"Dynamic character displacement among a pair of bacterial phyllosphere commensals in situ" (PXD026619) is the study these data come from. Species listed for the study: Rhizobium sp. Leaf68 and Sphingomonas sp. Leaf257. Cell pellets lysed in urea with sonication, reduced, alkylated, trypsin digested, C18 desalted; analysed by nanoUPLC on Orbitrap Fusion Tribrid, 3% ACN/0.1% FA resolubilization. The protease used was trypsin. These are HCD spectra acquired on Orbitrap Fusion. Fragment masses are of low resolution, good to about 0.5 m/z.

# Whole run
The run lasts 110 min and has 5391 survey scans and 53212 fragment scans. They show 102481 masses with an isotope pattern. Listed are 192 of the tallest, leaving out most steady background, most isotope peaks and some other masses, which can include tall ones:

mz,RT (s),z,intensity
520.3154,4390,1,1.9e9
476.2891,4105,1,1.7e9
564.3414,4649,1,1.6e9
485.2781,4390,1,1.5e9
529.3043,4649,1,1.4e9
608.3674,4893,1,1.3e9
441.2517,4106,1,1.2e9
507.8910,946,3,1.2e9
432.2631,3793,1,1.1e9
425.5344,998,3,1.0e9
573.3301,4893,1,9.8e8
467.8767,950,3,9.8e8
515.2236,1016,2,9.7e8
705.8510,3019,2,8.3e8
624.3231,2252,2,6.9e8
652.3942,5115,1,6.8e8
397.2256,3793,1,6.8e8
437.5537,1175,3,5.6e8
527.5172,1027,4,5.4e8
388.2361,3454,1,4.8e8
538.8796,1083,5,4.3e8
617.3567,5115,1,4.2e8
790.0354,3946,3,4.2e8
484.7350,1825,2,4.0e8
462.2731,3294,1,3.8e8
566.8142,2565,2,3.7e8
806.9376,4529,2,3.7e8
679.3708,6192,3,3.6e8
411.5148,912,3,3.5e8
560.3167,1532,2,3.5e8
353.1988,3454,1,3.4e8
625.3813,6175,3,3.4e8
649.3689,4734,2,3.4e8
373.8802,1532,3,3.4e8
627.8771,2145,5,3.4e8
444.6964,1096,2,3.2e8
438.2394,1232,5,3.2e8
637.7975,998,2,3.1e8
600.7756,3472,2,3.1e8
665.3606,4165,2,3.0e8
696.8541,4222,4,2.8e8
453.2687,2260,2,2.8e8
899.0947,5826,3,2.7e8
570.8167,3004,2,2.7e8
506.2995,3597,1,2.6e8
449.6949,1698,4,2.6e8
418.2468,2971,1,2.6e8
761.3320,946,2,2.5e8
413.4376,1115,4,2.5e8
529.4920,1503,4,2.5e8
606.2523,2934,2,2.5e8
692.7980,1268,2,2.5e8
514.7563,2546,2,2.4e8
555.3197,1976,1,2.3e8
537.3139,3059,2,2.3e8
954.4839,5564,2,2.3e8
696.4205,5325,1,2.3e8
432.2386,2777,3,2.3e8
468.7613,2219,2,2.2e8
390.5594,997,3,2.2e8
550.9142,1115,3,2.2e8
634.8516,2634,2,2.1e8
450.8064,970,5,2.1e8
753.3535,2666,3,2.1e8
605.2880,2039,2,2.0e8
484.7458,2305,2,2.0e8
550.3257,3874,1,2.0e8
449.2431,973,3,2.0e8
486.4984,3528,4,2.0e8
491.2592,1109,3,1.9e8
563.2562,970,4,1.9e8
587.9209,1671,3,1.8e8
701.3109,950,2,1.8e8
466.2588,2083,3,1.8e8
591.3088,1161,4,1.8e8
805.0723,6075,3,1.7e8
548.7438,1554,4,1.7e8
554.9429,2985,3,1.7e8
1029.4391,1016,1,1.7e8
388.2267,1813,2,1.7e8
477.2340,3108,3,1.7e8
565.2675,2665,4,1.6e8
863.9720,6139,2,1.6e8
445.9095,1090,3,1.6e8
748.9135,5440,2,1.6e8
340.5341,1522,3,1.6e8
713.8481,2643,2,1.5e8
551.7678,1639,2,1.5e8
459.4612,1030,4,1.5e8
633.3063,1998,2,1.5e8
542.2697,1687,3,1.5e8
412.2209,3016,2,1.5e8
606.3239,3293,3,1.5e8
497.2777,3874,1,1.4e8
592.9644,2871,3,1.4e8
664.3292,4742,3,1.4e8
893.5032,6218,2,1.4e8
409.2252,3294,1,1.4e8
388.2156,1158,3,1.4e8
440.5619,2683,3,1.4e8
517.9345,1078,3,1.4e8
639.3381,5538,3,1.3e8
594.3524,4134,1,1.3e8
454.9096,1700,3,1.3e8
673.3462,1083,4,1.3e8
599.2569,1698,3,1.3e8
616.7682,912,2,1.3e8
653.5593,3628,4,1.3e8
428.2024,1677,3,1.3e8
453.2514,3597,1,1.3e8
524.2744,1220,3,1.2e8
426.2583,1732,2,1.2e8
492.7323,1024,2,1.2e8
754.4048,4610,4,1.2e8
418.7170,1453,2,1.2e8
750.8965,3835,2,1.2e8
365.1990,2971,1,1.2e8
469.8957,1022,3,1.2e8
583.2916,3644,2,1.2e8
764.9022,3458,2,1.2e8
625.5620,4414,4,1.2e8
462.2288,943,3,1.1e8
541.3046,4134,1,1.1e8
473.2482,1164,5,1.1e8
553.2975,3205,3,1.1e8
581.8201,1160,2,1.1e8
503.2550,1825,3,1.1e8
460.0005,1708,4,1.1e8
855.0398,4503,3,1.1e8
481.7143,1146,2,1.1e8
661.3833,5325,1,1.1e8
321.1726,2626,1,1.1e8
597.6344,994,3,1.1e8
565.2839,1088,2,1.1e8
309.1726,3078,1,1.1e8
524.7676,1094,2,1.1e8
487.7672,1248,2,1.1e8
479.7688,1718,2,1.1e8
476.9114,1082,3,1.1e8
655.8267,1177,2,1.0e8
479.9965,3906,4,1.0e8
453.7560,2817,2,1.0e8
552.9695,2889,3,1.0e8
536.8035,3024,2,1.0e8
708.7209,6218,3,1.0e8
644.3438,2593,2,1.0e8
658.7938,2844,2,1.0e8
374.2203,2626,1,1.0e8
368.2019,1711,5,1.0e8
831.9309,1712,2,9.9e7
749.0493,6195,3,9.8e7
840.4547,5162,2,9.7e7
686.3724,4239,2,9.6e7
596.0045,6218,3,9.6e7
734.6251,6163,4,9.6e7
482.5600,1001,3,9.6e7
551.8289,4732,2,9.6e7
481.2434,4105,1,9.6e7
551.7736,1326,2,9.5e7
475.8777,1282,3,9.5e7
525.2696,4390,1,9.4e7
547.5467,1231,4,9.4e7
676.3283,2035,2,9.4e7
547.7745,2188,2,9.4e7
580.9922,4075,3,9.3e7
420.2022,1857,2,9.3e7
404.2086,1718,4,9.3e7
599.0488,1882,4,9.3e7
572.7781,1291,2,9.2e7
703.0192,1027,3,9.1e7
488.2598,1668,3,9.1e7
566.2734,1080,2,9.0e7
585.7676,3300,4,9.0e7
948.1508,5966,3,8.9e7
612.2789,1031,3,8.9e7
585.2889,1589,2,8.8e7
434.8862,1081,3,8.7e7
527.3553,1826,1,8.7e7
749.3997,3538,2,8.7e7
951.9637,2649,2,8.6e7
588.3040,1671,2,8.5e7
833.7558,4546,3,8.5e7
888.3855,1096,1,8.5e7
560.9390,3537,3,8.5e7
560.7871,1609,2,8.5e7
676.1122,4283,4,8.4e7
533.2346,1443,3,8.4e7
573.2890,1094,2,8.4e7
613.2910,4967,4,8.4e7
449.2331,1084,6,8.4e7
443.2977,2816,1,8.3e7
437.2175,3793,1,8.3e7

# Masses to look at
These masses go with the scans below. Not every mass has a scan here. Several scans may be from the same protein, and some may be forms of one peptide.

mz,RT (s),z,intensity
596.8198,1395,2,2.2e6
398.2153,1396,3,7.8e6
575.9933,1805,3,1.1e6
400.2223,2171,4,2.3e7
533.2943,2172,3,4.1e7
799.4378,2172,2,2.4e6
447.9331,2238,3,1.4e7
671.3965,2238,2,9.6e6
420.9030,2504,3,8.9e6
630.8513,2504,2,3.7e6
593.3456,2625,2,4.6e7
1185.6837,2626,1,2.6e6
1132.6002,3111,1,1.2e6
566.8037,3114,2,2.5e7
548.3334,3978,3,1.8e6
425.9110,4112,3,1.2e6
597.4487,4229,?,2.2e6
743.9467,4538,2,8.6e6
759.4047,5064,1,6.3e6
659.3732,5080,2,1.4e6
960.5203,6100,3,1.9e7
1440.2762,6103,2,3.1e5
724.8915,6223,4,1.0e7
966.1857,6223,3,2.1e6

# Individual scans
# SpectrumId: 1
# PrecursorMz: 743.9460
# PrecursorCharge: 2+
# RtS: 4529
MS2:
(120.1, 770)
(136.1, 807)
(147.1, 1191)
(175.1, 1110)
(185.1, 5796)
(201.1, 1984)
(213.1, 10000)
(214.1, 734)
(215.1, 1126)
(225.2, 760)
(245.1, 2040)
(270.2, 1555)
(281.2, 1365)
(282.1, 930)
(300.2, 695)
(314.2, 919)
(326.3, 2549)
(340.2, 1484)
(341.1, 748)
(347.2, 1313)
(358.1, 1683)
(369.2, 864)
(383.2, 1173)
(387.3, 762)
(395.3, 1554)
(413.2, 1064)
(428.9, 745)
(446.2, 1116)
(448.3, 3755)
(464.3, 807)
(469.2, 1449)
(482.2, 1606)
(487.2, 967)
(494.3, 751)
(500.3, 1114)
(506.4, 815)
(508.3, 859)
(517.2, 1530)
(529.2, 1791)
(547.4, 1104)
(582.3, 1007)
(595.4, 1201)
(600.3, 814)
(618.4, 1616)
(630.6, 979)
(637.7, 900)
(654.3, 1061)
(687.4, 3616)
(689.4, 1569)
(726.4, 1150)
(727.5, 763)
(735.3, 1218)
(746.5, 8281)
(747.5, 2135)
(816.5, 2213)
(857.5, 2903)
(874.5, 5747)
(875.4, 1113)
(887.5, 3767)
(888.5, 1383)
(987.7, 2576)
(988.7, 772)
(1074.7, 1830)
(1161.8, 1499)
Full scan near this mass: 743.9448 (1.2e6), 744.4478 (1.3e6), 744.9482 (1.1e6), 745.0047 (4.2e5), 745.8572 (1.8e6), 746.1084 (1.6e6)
Peak identities:
| m/z | ion |
|---|---|
| 147.1 | y1 |
| 347.2 | y3 |
| 448.3 | y4 |
| 547.4 | y5 |
| 618.4 | y6 |
| 689.4 | y7 |
| 746.5 | y8 |
| 874.5 | y9 |
| 987.7 | y10 |
| 494.3 | y10 2+ |
| 1074.7 | y11 |
| 1161.8 | y12 |
| 213.1 | b2 |
| 326.3 | b3 |
| 413.2 | b4 |
| 500.3 | b5 |
| 857.5 | y9-NH3 |
| 428.9 | y9-H2O 2+ |
| 395.3 | b4-H2O |
| 595.4 | b6-H2O |
| 185.1 | a2 |
| 735.3 | parent-H2O 2+ |
| 747.5 | y8 isotope |
| 875.4 | y9 isotope |
| 988.7 | y10 isotope |
Possible sequences:
1. VLLSSLQGAAVTSIK - 99%
From: DNA-directed RNA polymerase subunit alpha (rpoA, A0ABU5LQ60, Sphingomonas sanguinis)

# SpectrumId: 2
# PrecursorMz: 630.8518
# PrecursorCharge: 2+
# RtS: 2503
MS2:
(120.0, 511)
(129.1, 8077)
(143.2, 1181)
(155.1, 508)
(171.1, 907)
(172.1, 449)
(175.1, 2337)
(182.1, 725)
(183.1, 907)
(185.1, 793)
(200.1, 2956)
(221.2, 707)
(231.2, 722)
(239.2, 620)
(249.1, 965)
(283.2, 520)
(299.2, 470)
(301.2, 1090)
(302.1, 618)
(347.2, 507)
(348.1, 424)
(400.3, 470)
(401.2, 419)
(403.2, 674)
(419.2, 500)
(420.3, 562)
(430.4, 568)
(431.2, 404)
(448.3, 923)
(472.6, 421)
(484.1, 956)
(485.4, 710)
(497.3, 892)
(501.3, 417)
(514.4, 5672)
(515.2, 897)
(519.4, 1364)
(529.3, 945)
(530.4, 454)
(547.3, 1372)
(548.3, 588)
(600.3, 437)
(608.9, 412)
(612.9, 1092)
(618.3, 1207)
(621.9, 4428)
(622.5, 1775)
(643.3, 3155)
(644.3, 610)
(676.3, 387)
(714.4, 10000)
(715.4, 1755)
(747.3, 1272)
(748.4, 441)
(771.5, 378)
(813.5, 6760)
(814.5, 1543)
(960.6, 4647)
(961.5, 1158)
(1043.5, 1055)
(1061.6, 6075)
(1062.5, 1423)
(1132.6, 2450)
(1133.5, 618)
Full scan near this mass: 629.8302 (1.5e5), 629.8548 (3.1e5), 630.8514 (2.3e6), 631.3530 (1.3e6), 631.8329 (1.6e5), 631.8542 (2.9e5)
Peak identities:
| m/z | ion |
|---|---|
| 175.1 | y1 |
| 514.4 | y4 |
| 643.3 | y5 |
| 714.4 | y6 |
| 813.5 | y7 |
| 960.6 | y8 |
| 1061.6 | y9 |
| 1132.6 | y10 |
| 200.1 | b2 |
| 301.2 | b3 |
| 448.3 | b4 |
| 547.3 | b5 |
| 618.3 | b6 |
| 747.3 | b7 |
| 400.3 | y3-NH3 |
| 497.3 | y4-NH3 |
| 1043.5 | y9-H2O |
| 182.1 | b2-H2O |
| 183.1 | b2-NH3 |
| 283.2 | b3-H2O |
| 529.3 | b5-H2O |
| 600.3 | b6-H2O |
| 420.3 | a4 |
| 621.9 | parent-H2O 2+ |
| 120.0 | F immonium |
| 515.2 | y4 isotope |
| 548.3 | b5 isotope |
| 644.3 | y5 isotope |
| 715.4 | y6 isotope |
| 748.4 | b7 isotope |
| 814.5 | y7 isotope |
| 961.5 | y8 isotope |
| 1062.5 | y9 isotope |
| 1133.5 | y10 isotope |
Possible sequences:
1. KATFVAEPLER - 99%
From: DNA-directed RNA polymerase subunit alpha (rpoA, A0ABU5LQ60, Sphingomonas sanguinis)

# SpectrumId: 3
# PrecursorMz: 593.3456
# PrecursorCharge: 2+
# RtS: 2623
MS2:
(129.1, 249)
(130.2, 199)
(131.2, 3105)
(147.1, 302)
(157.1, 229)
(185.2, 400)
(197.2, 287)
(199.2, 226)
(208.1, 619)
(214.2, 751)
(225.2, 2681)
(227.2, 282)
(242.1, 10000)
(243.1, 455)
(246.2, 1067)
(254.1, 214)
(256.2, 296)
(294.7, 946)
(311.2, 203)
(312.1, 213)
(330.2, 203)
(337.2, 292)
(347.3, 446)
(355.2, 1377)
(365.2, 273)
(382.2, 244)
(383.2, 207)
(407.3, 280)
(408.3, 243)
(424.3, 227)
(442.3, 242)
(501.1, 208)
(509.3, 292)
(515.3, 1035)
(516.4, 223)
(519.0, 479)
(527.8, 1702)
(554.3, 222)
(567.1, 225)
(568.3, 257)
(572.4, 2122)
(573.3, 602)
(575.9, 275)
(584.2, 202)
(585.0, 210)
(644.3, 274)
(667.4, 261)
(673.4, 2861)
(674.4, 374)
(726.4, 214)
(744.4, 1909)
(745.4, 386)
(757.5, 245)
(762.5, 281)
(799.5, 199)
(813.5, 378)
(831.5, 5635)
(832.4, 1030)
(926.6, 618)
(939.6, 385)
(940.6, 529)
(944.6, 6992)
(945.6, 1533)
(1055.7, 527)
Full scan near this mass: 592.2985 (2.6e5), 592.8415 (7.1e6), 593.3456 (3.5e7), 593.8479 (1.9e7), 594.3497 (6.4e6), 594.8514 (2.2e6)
Peak identities:
| m/z | ion |
|---|---|
| 147.1 | y1 |
| 246.2 | y2 |
| 347.3 | y3 |
| 515.3 | y5 |
| 572.4 | y6 |
| 673.4 | y7 |
| 744.4 | y8 |
| 831.5 | y9 |
| 944.6 | y10 |
| 242.1 | b2 |
| 355.2 | b3 |
| 442.3 | b4 |
| 940.6 | b10 |
| 129.1 | y1-H2O |
| 330.2 | y3-NH3 |
| 554.3 | y6-H2O |
| 726.4 | y8-H2O |
| 813.5 | y9-H2O |
| 926.6 | y10-H2O |
| 1055.7 | y11-NH3 |
| 527.8 | y11-H2O 2+ |
| 225.2 | b2-NH3 |
| 424.3 | b4-H2O |
| 214.2 | a2 |
| 516.4 | y5 isotope |
| 573.3 | y6 isotope |
| 674.4 | y7 isotope |
| 745.4 | y8 isotope |
| 832.4 | y9 isotope |
| 945.6 | y10 isotope |
Possible sequences:
1. LQLSATGPATVK - 99%
From: DNA-directed RNA polymerase subunit alpha (rpoA, A0ABU5LQ60, Sphingomonas sanguinis)

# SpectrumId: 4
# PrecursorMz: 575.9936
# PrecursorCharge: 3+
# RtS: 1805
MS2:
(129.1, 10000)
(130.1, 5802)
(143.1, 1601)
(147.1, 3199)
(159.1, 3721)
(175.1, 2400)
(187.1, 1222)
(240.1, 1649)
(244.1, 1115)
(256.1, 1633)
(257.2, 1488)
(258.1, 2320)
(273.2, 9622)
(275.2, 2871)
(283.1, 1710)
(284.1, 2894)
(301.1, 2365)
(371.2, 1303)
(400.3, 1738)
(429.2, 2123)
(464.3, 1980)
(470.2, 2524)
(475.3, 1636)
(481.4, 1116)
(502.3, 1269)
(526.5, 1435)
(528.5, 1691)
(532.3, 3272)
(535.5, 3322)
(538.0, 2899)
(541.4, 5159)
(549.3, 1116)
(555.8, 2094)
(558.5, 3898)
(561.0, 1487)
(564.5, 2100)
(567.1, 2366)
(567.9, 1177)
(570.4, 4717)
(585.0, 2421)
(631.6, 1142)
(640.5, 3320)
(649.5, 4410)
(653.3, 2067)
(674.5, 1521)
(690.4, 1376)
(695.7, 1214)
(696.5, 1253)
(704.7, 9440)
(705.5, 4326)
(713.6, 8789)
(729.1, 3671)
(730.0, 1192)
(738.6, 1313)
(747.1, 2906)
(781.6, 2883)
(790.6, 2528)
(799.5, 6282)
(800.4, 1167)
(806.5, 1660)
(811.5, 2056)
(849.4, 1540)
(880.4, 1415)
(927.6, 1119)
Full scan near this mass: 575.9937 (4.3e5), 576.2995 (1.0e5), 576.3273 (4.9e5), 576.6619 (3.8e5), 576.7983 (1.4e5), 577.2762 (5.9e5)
Peak identities:
| m/z | ion |
|---|---|
| 147.1 | y1 |
| 275.2 | y2 |
| 528.5 | y9 2+ |
| 585.0 | y10 2+ |
| 649.5 | y11 2+ |
| 713.6 | y12 2+ |
| 806.5 | y13 2+ |
| 301.1 | b2 |
| 429.2 | b3 |
| 558.5 | b4 |
| 790.6 | b13 2+ |
| 129.1 | y1-H2O |
| 283.1 | b2-H2O |
| 284.1 | b2-NH3 |
| 561.0 | b9-H2O 2+ |
| 273.2 | a2 |
| 400.3 | y7 2+ or b6 2+ |
| 464.3 | b7 2+ or y8 2+ |
| 799.5 | y7 or b6 |
| 927.6 | y8 or b7 |
| 159.1 | W immonium |
Possible sequences:
1. NWQELKKPNALEKK - 99%
From: DNA-directed RNA polymerase subunit alpha (rpoA, A0ABU5LQ60, Sphingomonas sanguinis)

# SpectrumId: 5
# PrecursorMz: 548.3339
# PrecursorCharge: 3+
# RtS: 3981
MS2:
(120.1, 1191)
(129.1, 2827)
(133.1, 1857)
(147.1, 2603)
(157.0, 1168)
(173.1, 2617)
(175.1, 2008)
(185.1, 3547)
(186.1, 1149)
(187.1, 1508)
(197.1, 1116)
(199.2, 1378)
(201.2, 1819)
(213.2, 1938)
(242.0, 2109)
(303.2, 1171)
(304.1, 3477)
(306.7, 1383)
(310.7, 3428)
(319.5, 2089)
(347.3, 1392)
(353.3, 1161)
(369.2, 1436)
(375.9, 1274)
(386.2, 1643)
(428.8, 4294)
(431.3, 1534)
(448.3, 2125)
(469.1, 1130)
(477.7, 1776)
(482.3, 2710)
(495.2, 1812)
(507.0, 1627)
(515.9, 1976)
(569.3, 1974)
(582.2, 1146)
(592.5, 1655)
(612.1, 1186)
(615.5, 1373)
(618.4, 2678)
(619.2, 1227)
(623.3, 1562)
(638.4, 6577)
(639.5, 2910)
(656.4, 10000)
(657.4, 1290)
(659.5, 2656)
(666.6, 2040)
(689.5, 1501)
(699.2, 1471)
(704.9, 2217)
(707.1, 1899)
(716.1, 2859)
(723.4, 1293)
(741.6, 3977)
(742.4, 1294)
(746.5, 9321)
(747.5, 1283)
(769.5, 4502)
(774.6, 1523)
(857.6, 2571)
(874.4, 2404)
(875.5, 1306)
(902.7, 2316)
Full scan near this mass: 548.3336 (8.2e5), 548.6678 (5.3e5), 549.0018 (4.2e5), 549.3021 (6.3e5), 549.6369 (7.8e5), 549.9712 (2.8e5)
Against scan 1, this peptide measures about 156.10 Da heavier. The peaks in common include scan 1's y1, y3, y4, y6, y7, y8 and y9. Moved by the same mass: that scan's b2 to 369.2 (b3 here), b3 to 482.3 (b4 here), b4 to 569.3 (b5 here), b5 to 656.4 (b6 here).
Peak identities:
| m/z | ion |
|---|---|
| 147.1 | y1 |
| 347.3 | y3 |
| 448.3 | y4 |
| 618.4 | y6 |
| 689.5 | y7 |
| 746.5 | y8 |
| 874.4 | y9 |
| 369.2 | b3 |
| 185.1 | b3 2+ |
| 482.3 | b4 |
| 569.3 | b5 |
| 656.4 | b6 |
| 769.5 | b7 |
| 477.7 | b9 2+ |
| 428.8 | y9-H2O 2+ |
| 129.1 | a1 or y1-H2O |
| 619.2 | y6 isotope |
| 657.4 | b6 isotope |
| 747.5 | y8 isotope |
| 875.5 | y9 isotope |
Possible sequences:
1. RVLLSSLQGAAVTSIK - 99%
From: DNA-directed RNA polymerase subunit alpha (rpoA, A0ABU5LQ60, Sphingomonas sanguinis)

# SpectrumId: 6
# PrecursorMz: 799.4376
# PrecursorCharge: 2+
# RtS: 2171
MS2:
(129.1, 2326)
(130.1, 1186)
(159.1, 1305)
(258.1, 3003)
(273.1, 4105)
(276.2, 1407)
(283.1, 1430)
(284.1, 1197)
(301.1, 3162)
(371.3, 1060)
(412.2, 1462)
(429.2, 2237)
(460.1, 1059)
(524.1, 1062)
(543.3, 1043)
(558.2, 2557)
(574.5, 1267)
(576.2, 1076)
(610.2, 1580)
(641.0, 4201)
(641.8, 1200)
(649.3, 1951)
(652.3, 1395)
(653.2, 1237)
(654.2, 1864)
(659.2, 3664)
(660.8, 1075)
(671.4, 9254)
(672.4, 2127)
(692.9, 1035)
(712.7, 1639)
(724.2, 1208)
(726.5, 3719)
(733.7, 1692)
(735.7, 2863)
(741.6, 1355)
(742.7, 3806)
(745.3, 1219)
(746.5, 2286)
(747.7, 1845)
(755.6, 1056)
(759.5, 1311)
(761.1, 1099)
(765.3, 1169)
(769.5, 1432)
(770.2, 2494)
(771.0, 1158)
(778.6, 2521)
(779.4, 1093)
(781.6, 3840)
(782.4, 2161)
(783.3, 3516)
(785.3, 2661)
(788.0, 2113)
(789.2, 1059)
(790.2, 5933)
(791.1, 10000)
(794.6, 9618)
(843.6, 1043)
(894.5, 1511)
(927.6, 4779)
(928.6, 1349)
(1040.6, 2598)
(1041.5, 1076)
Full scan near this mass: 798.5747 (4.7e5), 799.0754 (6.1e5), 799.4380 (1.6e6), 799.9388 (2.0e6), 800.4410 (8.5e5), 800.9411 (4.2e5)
Against scan 4, this peptide measures about 128.10 Da lighter. Shared peaks include that scan's b2, b3 and b4. Moved by the same mass, divided by the ion's charge: scan 4's b13 2+ to 726.5 (b12 2+ here), y13 2+ to 742.7 (y12 2+ here).
Peak identities:
| m/z | ion |
|---|---|
| 276.2 | y2 |
| 574.5 | y5 |
| 671.4 | y6 |
| 927.6 | y8 |
| 1040.6 | y9 |
| 742.7 | y12 2+ |
| 301.1 | b2 |
| 429.2 | b3 |
| 558.2 | b4 |
| 726.5 | b12 2+ |
| 129.1 | y1-H2O |
| 258.1 | y2-H2O |
| 371.3 | y3-H2O |
| 283.1 | b2-H2O |
| 412.2 | b3-NH3 |
| 273.1 | a2 |
| 790.2 | parent-H2O 2+ |
| 159.1 | W immonium |
| 672.4 | y6 isotope |
| 928.6 | y8 isotope |
| 1041.5 | y9 isotope |
Possible sequences:
1. NWQELKKPNALEK - 99%
From: DNA-directed RNA polymerase subunit alpha (rpoA, A0ABU5LQ60, Sphingomonas sanguinis)

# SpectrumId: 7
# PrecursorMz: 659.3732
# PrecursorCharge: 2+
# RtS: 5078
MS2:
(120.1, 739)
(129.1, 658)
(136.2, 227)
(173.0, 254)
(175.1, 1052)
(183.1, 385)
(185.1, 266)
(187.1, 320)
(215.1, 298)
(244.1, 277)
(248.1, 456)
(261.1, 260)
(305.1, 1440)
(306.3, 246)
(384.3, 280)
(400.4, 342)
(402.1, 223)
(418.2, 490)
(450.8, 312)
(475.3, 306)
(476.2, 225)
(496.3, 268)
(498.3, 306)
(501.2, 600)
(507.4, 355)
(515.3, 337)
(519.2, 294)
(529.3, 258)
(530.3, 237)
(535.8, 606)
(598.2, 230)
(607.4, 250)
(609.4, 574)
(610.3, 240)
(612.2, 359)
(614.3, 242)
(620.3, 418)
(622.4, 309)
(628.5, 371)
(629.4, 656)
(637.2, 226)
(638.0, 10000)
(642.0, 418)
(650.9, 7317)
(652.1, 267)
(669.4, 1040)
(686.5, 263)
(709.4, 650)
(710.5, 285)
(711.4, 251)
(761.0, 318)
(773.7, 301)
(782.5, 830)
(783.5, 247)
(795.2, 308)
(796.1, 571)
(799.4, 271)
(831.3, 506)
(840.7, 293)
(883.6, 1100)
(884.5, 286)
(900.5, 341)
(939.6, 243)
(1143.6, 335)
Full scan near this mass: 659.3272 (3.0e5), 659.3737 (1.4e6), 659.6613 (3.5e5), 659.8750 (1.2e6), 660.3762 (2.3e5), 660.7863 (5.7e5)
Peak identities:
| m/z | ion |
|---|---|
| 175.1 | y1 |
| 515.3 | y4 |
| 629.4 | y5 |
| 686.5 | y6 |
| 799.4 | y7 |
| 900.5 | y8 |
| 450.8 | y8 2+ |
| 507.4 | y9 2+ |
| 535.8 | y10 2+ |
| 609.4 | y11 2+ |
| 248.1 | b2 |
| 305.1 | b3 |
| 418.2 | b4 |
| 519.2 | b5 |
| 1143.6 | b11 |
| 669.4 | y6-NH3 |
| 782.5 | y7-NH3 |
| 883.6 | y8-NH3 |
| 501.2 | b5-H2O |
| 614.3 | b6-H2O |
| 120.1 | F immonium |
| 783.5 | y7-NH3 isotope |
| 884.5 | y8-NH3 isotope |
Possible sequences:
1. [Carbamyl]-GFGLTLGNALRR - 90%
From: DNA-directed RNA polymerase subunit alpha (rpoA, A0ABU5LQ60, Sphingomonas sanguinis)

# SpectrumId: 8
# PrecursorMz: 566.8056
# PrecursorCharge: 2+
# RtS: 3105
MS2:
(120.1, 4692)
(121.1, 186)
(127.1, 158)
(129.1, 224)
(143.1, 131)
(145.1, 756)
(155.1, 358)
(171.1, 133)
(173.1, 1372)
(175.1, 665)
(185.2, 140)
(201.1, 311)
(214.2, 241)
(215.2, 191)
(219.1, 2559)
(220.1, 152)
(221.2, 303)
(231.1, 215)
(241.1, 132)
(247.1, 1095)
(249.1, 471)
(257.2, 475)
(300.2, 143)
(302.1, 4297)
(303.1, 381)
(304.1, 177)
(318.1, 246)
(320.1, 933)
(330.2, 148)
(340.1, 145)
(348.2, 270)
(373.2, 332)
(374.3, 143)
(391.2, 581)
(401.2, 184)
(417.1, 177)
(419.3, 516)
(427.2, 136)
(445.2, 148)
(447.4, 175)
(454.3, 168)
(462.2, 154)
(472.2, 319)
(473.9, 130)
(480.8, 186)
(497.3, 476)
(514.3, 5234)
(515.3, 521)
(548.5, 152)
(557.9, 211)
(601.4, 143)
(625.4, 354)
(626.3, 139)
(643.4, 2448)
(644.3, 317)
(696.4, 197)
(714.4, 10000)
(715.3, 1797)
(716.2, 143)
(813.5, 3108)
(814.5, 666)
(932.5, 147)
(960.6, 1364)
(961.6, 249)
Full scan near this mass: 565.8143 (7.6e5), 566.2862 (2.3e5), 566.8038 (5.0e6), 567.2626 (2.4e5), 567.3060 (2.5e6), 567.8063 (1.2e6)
Compared with scan 2, this peptide measures about 128.09 Da lighter. Shared peaks include scan 2's y1, y4, y5, y6, y7 and y8. Moved by the same mass: scan 2's b3 to 173.1 (b2 here), b4 to 320.1 (b3 here), b5 to 419.3 (b4 here).
Peak identities:
| m/z | ion |
|---|---|
| 175.1 | y1 |
| 514.3 | y4 |
| 643.4 | y5 |
| 714.4 | y6 |
| 813.5 | y7 |
| 960.6 | y8 |
| 173.1 | b2 |
| 320.1 | b3 |
| 419.3 | b4 |
| 497.3 | y4-NH3 |
| 625.4 | y5-H2O |
| 155.1 | b2-H2O |
| 302.1 | b3-H2O |
| 145.1 | a2 |
| 391.2 | a4 |
| 557.9 | parent-H2O 2+ |
| 120.1 | F immonium |
| 515.3 | y4 isotope |
| 644.3 | y5 isotope |
| 715.3 | y6 isotope |
| 814.5 | y7 isotope |
| 961.6 | y8 isotope |
Possible sequences:
1. ATFVAEPLER - 99%
From: DNA-directed RNA polymerase subunit alpha (rpoA, A0ABU5LQ60, Sphingomonas sanguinis)

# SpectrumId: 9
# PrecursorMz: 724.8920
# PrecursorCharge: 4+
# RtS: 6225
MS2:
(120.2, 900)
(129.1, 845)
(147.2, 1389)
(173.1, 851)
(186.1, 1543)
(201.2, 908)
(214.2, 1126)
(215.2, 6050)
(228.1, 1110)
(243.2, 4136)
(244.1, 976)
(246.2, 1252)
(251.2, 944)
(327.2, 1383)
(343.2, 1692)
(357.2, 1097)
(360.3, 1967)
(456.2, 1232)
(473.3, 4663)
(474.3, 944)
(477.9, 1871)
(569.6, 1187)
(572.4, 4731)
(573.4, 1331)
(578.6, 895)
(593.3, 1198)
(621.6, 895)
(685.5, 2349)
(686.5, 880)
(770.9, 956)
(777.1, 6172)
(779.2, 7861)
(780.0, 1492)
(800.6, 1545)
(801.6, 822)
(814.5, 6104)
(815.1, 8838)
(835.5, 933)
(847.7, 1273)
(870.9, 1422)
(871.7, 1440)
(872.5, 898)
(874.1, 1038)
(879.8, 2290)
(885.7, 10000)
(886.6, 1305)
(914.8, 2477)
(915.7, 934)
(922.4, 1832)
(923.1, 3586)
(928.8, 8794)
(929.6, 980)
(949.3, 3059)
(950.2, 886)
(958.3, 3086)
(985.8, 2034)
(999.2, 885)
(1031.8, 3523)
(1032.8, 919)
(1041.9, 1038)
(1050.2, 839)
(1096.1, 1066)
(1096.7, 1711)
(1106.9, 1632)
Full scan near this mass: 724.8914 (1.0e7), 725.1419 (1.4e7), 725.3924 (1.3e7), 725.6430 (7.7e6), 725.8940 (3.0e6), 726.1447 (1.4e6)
Peak identities:
| m/z | ion |
|---|---|
| 147.2 | y1 |
| 246.2 | y2 |
| 360.3 | y3 |
| 473.3 | y4 |
| 572.4 | y5 |
| 685.5 | y6 |
| 800.6 | y7 |
| 779.2 | y14 2+ |
| 814.5 | y15 2+ |
| 870.9 | y16 2+ |
| 914.8 | y17 2+ |
| 958.3 | y18 2+ |
| 1031.8 | y19 2+ |
| 1096.1 | y20 2+ |
| 777.1 | y21 3+ |
| 885.7 | y24 3+ |
| 928.8 | y25 3+ |
| 243.2 | b2 |
| 357.2 | b3 |
| 456.2 | b4 |
| 835.5 | b7 |
| 949.3 | b17 2+ |
| 1106.9 | b20 2+ |
| 215.2 | a2 |
| 343.2 | y3-NH3 or y6 2+ |
| 120.2 | F immonium |
| 474.3 | y4 isotope |
| 573.4 | y5 isotope |
| 686.5 | y6 isotope |
| 801.6 | y7 isotope |
Possible sequences:
1. IENVLHEFSSLAGVREDVTDIVLNVK - 99%
From: DNA-directed RNA polymerase subunit alpha (rpoA, A0ABU5LQ60, Sphingomonas sanguinis)

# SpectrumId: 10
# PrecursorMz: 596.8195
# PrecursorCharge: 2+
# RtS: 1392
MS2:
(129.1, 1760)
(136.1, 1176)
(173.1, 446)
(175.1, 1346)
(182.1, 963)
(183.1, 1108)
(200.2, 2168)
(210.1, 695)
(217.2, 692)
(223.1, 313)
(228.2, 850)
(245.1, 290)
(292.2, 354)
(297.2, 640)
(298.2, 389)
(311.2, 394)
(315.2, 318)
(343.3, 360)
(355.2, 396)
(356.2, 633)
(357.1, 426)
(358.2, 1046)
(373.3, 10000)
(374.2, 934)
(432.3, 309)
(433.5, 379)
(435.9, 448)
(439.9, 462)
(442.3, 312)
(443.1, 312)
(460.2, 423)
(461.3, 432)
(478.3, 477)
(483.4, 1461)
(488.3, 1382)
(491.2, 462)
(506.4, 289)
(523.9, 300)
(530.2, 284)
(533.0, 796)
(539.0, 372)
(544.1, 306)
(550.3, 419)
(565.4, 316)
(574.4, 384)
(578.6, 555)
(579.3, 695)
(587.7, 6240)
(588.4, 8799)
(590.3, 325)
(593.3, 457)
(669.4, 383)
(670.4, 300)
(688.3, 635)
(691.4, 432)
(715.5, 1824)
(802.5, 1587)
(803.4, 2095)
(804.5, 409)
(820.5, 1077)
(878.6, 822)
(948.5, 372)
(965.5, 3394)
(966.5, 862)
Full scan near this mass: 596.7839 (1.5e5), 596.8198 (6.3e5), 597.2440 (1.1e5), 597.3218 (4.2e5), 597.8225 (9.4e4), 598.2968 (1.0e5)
Peak identities:
| m/z | ion |
|---|---|
| 175.1 | y1 |
| 373.3 | y3 |
| 488.3 | y4 |
| 715.5 | y6 |
| 358.2 | y6 2+ |
| 878.6 | y7 |
| 439.9 | y7 2+ |
| 965.5 | y8 |
| 483.4 | y8 2+ |
| 533.0 | y9 2+ |
| 228.2 | b2 |
| 315.2 | b3 |
| 478.3 | b4 |
| 820.5 | b7 |
| 355.2 | y3-H2O |
| 356.2 | y3-NH3 |
| 948.5 | y8-NH3 |
| 210.1 | b2-H2O |
| 297.2 | b3-H2O |
| 460.2 | b4-H2O |
| 461.3 | b4-NH3 |
| 688.3 | b6-NH3 |
| 802.5 | b7-H2O |
| 803.4 | b7-NH3 |
| 200.2 | a2 |
| 587.7 | parent-H2O 2+ |
| 136.1 | Y immonium |
| 374.2 | y3 isotope |
| 804.5 | b7-NH3 isotope |
| 966.5 | y8 isotope |
Possible sequences:
1. QVSYKVDPTR - 99%
From: DNA-directed RNA polymerase subunit alpha (rpoA, A0ABU5LQ60, Sphingomonas sanguinis)

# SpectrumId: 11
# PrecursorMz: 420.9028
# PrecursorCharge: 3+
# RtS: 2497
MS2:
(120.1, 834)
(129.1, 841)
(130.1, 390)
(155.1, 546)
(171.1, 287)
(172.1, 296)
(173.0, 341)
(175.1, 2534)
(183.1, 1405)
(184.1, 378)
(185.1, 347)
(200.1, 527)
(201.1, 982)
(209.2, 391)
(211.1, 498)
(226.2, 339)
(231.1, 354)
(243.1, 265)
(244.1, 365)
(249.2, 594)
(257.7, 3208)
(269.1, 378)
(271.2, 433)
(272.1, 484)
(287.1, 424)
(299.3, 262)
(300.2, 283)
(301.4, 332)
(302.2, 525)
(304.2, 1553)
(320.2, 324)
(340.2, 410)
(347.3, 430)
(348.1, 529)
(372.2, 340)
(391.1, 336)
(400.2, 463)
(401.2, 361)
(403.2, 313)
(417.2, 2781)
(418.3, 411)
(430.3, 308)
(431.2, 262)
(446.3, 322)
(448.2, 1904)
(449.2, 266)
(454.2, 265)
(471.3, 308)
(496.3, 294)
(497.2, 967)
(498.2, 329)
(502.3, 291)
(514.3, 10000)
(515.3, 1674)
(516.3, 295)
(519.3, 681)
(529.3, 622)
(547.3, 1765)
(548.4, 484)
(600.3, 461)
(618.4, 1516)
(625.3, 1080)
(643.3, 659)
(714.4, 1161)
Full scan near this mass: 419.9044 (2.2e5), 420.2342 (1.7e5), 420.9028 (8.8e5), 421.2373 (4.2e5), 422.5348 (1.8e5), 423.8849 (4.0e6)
The same neutral mass as scan 2, in a different charge state and at about the same time. Recurring here: scan 2's b2, b4, b5, b6, y1, y4, y5 and y6.
Peak identities:
| m/z | ion |
|---|---|
| 175.1 | y1 |
| 304.2 | y2 |
| 417.2 | y3 |
| 514.3 | y4 |
| 257.7 | y4 2+ |
| 643.3 | y5 |
| 714.4 | y6 |
| 200.1 | b2 |
| 448.2 | b4 |
| 547.3 | b5 |
| 618.4 | b6 |
| 400.2 | y3-NH3 |
| 496.3 | y4-H2O |
| 497.2 | y4-NH3 |
| 625.3 | y5-H2O |
| 183.1 | b2-NH3 |
| 430.3 | b4-H2O |
| 172.1 | a2 |
| 120.1 | F immonium |
| 418.3 | y3 isotope |
| 449.2 | b4 isotope |
| 498.2 | y4-NH3 isotope |
| 515.3 | y4 isotope |
| 548.4 | b5 isotope |
Possible sequences:
1. KATFVAEPLER - 99%
From: DNA-directed RNA polymerase subunit alpha (rpoA, A0ABU5LQ60, Sphingomonas sanguinis)

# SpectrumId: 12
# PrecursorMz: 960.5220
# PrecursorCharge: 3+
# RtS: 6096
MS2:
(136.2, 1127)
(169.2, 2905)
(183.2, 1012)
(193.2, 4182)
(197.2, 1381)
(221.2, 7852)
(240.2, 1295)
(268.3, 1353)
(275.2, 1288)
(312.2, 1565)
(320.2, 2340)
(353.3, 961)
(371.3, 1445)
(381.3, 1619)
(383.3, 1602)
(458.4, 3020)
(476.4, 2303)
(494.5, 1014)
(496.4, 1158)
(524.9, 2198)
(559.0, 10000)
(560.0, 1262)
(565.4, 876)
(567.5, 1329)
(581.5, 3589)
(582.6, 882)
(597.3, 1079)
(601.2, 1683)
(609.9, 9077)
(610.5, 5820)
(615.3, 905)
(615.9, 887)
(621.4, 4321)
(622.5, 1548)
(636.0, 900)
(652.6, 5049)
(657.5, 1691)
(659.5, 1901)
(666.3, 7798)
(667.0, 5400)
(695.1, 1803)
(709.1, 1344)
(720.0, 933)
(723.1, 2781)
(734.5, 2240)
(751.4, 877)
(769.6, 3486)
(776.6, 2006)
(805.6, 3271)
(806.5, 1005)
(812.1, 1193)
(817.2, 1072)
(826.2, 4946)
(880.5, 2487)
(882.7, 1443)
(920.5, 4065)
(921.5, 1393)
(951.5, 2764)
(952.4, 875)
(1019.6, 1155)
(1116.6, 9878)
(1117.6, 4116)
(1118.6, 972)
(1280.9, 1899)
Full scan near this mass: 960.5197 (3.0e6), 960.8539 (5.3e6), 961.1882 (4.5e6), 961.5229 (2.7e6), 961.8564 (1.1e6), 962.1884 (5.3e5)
Peak identities:
| m/z | ion |
|---|---|
| 371.3 | y3 |
| 458.4 | y4 |
| 621.4 | y5 |
| 734.5 | y6 |
| 920.5 | y8 |
| 1019.6 | y9 |
| 1116.6 | y10 |
| 559.0 | y10 2+ |
| 1280.9 | y25 2+ |
| 221.2 | b2 |
| 320.2 | b3 |
| 636.0 | b13 2+ |
| 769.6 | b16 2+ |
| 826.2 | b17 2+ |
| 882.7 | b18 2+ |
| 353.3 | y3-H2O |
| 193.2 | a2 |
| 805.6 | y7 or y15 2+ |
| 136.2 | Y immonium |
| 622.5 | y5 isotope |
| 921.5 | y8 isotope |
| 1117.6 | y10 isotope |
Possible sequences:
1. GYVPAASNRPADAPIGLIPVDALYSPVR - 99%
From: DNA-directed RNA polymerase subunit alpha (rpoA, A0ABU5LQ60, Sphingomonas sanguinis)

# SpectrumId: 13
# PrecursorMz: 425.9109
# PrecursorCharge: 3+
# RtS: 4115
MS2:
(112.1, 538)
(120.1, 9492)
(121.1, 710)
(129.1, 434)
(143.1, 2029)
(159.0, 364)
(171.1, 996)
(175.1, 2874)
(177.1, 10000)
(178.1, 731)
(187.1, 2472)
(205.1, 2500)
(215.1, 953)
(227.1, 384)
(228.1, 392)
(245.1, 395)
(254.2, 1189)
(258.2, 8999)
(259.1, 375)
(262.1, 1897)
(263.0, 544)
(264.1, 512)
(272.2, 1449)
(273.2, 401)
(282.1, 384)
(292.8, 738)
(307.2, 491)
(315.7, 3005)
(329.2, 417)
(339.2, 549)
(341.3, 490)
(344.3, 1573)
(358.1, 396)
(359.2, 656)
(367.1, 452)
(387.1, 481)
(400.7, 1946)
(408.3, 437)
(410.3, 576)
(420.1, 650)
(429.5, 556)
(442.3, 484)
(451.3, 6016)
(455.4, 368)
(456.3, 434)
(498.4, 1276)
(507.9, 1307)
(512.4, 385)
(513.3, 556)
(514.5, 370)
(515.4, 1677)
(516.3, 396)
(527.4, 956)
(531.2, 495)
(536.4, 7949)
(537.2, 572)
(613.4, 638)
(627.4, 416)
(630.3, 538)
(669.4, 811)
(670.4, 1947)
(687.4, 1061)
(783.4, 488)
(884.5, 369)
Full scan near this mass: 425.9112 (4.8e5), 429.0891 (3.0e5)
Peak identities:
| m/z | ion |
|---|---|
| 175.1 | y1 |
| 515.4 | y4 |
| 258.2 | y4 2+ |
| 630.3 | y5 |
| 315.7 | y5 2+ |
| 687.4 | y6 |
| 344.3 | y6 2+ |
| 400.7 | y7 2+ |
| 451.3 | y8 2+ |
| 507.9 | y9 2+ |
| 536.4 | y10 2+ |
| 205.1 | b2 |
| 262.1 | b3 |
| 498.4 | y4-NH3 |
| 670.4 | y6-NH3 |
| 783.4 | y7-NH3 |
| 884.5 | y8-NH3 |
| 527.4 | y10-H2O 2+ |
| 187.1 | b2-H2O |
| 177.1 | a2 |
| 120.1 | F immonium |
| 516.3 | y4 isotope |
Possible sequences:
1. GFGLTLGN[Deamidated]ALRR - 99%
From: DNA-directed RNA polymerase subunit alpha (rpoA, A0ABU5LQ60, Sphingomonas sanguinis)

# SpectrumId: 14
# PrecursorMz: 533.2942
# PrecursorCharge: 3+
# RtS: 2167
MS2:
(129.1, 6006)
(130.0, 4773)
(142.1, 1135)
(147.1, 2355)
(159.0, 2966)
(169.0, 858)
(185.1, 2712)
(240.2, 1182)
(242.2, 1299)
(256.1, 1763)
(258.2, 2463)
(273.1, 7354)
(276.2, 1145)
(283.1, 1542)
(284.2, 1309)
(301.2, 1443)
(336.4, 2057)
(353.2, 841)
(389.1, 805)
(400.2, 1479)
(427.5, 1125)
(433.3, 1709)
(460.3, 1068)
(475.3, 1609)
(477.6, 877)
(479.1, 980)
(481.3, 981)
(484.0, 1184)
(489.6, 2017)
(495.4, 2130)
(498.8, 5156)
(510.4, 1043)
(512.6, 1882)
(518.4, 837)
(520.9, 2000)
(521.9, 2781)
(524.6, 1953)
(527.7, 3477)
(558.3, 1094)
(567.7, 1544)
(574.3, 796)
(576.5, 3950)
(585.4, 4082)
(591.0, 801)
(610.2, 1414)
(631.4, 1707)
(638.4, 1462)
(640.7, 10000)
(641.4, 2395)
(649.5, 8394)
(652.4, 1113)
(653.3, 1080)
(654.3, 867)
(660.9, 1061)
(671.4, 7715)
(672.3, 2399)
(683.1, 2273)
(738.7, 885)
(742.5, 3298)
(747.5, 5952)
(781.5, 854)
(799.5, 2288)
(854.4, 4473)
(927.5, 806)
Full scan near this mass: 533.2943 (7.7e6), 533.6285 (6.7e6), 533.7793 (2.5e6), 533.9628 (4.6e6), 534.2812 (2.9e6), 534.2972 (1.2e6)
Same neutral mass as scan 6, in a different charge state and at about the same time. Recurring here: scan 6's b2, b4, y2, y5, y6 and y12 2+.
Peak identities:
| m/z | ion |
|---|---|
| 147.1 | y1 |
| 276.2 | y2 |
| 389.1 | y3 |
| 460.3 | y4 |
| 574.3 | y5 |
| 671.4 | y6 |
| 520.9 | y9 2+ |
| 585.4 | y10 2+ |
| 649.5 | y11 2+ |
| 742.5 | y12 2+ |
| 301.2 | b2 |
| 558.3 | b4 |
| 129.1 | y1-H2O |
| 258.2 | y2-H2O |
| 273.1 | a2 |
| 400.2 | b6 2+ or y7 2+ |
| 781.5 | b6-H2O or y7-H2O |
| 799.5 | y7 or b6 |
| 927.5 | b7 or y8 |
| 527.7 | parent-H2O 3+ |
| 159.0 | W immonium |
| 672.3 | y6 isotope |
Possible sequences:
1. NWQELKKPNALEK - 99%
From: DNA-directed RNA polymerase subunit alpha (rpoA, A0ABU5LQ60, Sphingomonas sanguinis)

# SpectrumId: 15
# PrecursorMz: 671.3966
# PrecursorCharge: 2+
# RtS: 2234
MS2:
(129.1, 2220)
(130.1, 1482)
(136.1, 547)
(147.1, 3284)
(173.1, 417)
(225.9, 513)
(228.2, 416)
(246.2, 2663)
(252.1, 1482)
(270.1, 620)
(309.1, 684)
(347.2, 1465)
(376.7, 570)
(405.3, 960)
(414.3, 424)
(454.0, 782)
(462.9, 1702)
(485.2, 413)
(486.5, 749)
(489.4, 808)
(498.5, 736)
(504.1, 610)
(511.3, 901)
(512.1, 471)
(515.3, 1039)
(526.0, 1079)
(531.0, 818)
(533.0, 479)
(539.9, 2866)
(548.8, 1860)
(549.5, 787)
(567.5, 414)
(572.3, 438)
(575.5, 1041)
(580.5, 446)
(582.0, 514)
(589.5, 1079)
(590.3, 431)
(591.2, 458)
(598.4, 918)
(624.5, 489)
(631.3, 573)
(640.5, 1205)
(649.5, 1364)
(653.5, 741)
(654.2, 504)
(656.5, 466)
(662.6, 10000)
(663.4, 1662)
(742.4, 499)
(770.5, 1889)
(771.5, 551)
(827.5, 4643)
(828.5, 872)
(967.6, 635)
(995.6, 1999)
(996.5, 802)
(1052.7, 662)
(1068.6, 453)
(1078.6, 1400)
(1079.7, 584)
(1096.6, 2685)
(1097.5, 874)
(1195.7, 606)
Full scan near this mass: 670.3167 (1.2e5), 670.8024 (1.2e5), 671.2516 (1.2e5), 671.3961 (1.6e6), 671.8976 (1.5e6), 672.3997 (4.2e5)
Compared with scan 3, the neutral mass is about 156.10 Da heavier. The peaks in common include that scan's y1, y2, y3, y5 and y6. Shifted by that mass: scan 3's b3 to 511.3 (b4 here), b4 to 598.4 (b5 here), b10 to 1096.6 (b11 here).
Peak identities:
| m/z | ion |
|---|---|
| 147.1 | y1 |
| 246.2 | y2 |
| 347.2 | y3 |
| 515.3 | y5 |
| 572.3 | y6 |
| 270.1 | b2 |
| 511.3 | b4 |
| 598.4 | b5 |
| 770.5 | b7 |
| 827.5 | b8 |
| 414.3 | b8 2+ |
| 462.9 | b9 2+ |
| 995.6 | b10 |
| 1096.6 | b11 |
| 548.8 | b11 2+ |
| 1195.7 | b12 |
| 228.2 | y2-H2O |
| 252.1 | b2-H2O |
| 580.5 | b5-H2O |
| 1078.6 | b11-H2O |
| 742.4 | a7 |
| 967.6 | a10 |
| 129.1 | a1 or y1-H2O |
| 662.6 | parent-H2O 2+ |
| 771.5 | b7 isotope |
| 828.5 | b8 isotope |
| 996.5 | b10 isotope |
| 1097.5 | b11 isotope |
Possible sequences:
1. RLQLSATGPATVK - 99%
From: DNA-directed RNA polymerase subunit alpha (rpoA, A0ABU5LQ60, Sphingomonas sanguinis)

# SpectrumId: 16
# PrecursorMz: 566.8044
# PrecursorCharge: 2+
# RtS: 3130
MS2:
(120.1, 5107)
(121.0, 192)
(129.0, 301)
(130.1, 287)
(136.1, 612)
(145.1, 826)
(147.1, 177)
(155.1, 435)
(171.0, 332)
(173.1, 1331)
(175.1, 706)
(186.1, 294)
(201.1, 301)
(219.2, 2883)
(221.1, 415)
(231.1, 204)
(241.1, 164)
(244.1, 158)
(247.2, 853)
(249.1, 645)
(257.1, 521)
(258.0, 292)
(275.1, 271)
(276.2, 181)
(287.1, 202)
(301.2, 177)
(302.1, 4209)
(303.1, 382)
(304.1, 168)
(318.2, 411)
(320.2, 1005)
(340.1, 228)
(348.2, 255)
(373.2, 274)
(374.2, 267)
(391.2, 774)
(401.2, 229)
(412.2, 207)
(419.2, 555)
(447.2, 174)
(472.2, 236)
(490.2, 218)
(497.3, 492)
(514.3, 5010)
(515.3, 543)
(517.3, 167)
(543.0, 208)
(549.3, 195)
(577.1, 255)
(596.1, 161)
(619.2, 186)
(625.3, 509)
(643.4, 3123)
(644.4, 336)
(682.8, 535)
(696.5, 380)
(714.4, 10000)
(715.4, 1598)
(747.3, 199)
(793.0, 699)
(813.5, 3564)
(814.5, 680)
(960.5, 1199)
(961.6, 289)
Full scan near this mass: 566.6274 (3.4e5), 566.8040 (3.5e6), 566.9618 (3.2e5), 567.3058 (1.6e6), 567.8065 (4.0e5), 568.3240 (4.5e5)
Same precursor as scan 8 and at about the same time. Shared peaks include scan 8's b3, b4, y1, y4, y5, y6, y7 and y8.
Peak identities:
| m/z | ion |
|---|---|
| 175.1 | y1 |
| 514.3 | y4 |
| 643.4 | y5 |
| 714.4 | y6 |
| 813.5 | y7 |
| 960.5 | y8 |
| 173.1 | b2 |
| 320.2 | b3 |
| 419.2 | b4 |
| 490.2 | b5 |
| 287.1 | y2-NH3 |
| 497.3 | y4-NH3 |
| 625.3 | y5-H2O |
| 696.5 | y6-H2O |
| 155.1 | b2-H2O |
| 302.1 | b3-H2O |
| 401.2 | b4-H2O |
| 472.2 | b5-H2O |
| 145.1 | a2 |
| 391.2 | a4 |
| 120.1 | F immonium |
| 515.3 | y4 isotope |
| 644.4 | y5 isotope |
| 715.4 | y6 isotope |
| 814.5 | y7 isotope |
| 961.6 | y8 isotope |
Possible sequences:
1. ATFVAEPLER - 99%
From: DNA-directed RNA polymerase subunit alpha (rpoA, A0ABU5LQ60, Sphingomonas sanguinis)

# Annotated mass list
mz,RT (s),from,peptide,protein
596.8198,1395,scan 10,QVSYKVDPTR,rpoA
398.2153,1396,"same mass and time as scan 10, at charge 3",QVSYKVDPTR,rpoA
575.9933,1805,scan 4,NWQELKKPNALEKK,rpoA
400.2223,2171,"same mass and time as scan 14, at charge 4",NWQELKKPNALEK,rpoA
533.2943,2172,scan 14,NWQELKKPNALEK,rpoA
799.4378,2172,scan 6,NWQELKKPNALEK,rpoA
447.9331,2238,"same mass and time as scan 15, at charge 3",RLQLSATGPATVK,rpoA
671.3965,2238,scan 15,RLQLSATGPATVK,rpoA
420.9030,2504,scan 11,KATFVAEPLER,rpoA
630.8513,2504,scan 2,KATFVAEPLER,rpoA
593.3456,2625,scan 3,LQLSATGPATVK,rpoA
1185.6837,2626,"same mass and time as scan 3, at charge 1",LQLSATGPATVK,rpoA
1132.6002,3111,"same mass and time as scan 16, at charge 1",ATFVAEPLER,rpoA
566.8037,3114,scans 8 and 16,ATFVAEPLER,rpoA
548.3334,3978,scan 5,RVLLSSLQGAAVTSIK,rpoA
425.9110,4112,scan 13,GFGLTLGN[Deamidated]ALRR,rpoA
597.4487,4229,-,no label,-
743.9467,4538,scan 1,VLLSSLQGAAVTSIK,rpoA
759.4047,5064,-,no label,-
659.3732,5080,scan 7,[Carbamyl]-GFGLTLGNALRR,rpoA
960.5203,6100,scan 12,GYVPAASNRPADAPIGLIPVDALYSPVR,rpoA
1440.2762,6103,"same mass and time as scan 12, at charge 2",GYVPAASNRPADAPIGLIPVDALYSPVR,rpoA
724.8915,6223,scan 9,IENVLHEFSSLAGVREDVTDIVLNVK,rpoA
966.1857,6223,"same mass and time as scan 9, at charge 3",IENVLHEFSSLAGVREDVTDIVLNVK,rpoA

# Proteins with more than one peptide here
- Scans 1, 2, 3, 4, 5, 6, 7, 8, 9, 10, 11, 12, 13, 14, 15 and 16: 12 peptides of DNA-directed RNA polymerase subunit alpha (rpoA, A0ABU5LQ60, Sphingomonas sanguinis). These scans cover residues 7-20, 27-90, 103-115 and 154-191 of its 354 residues.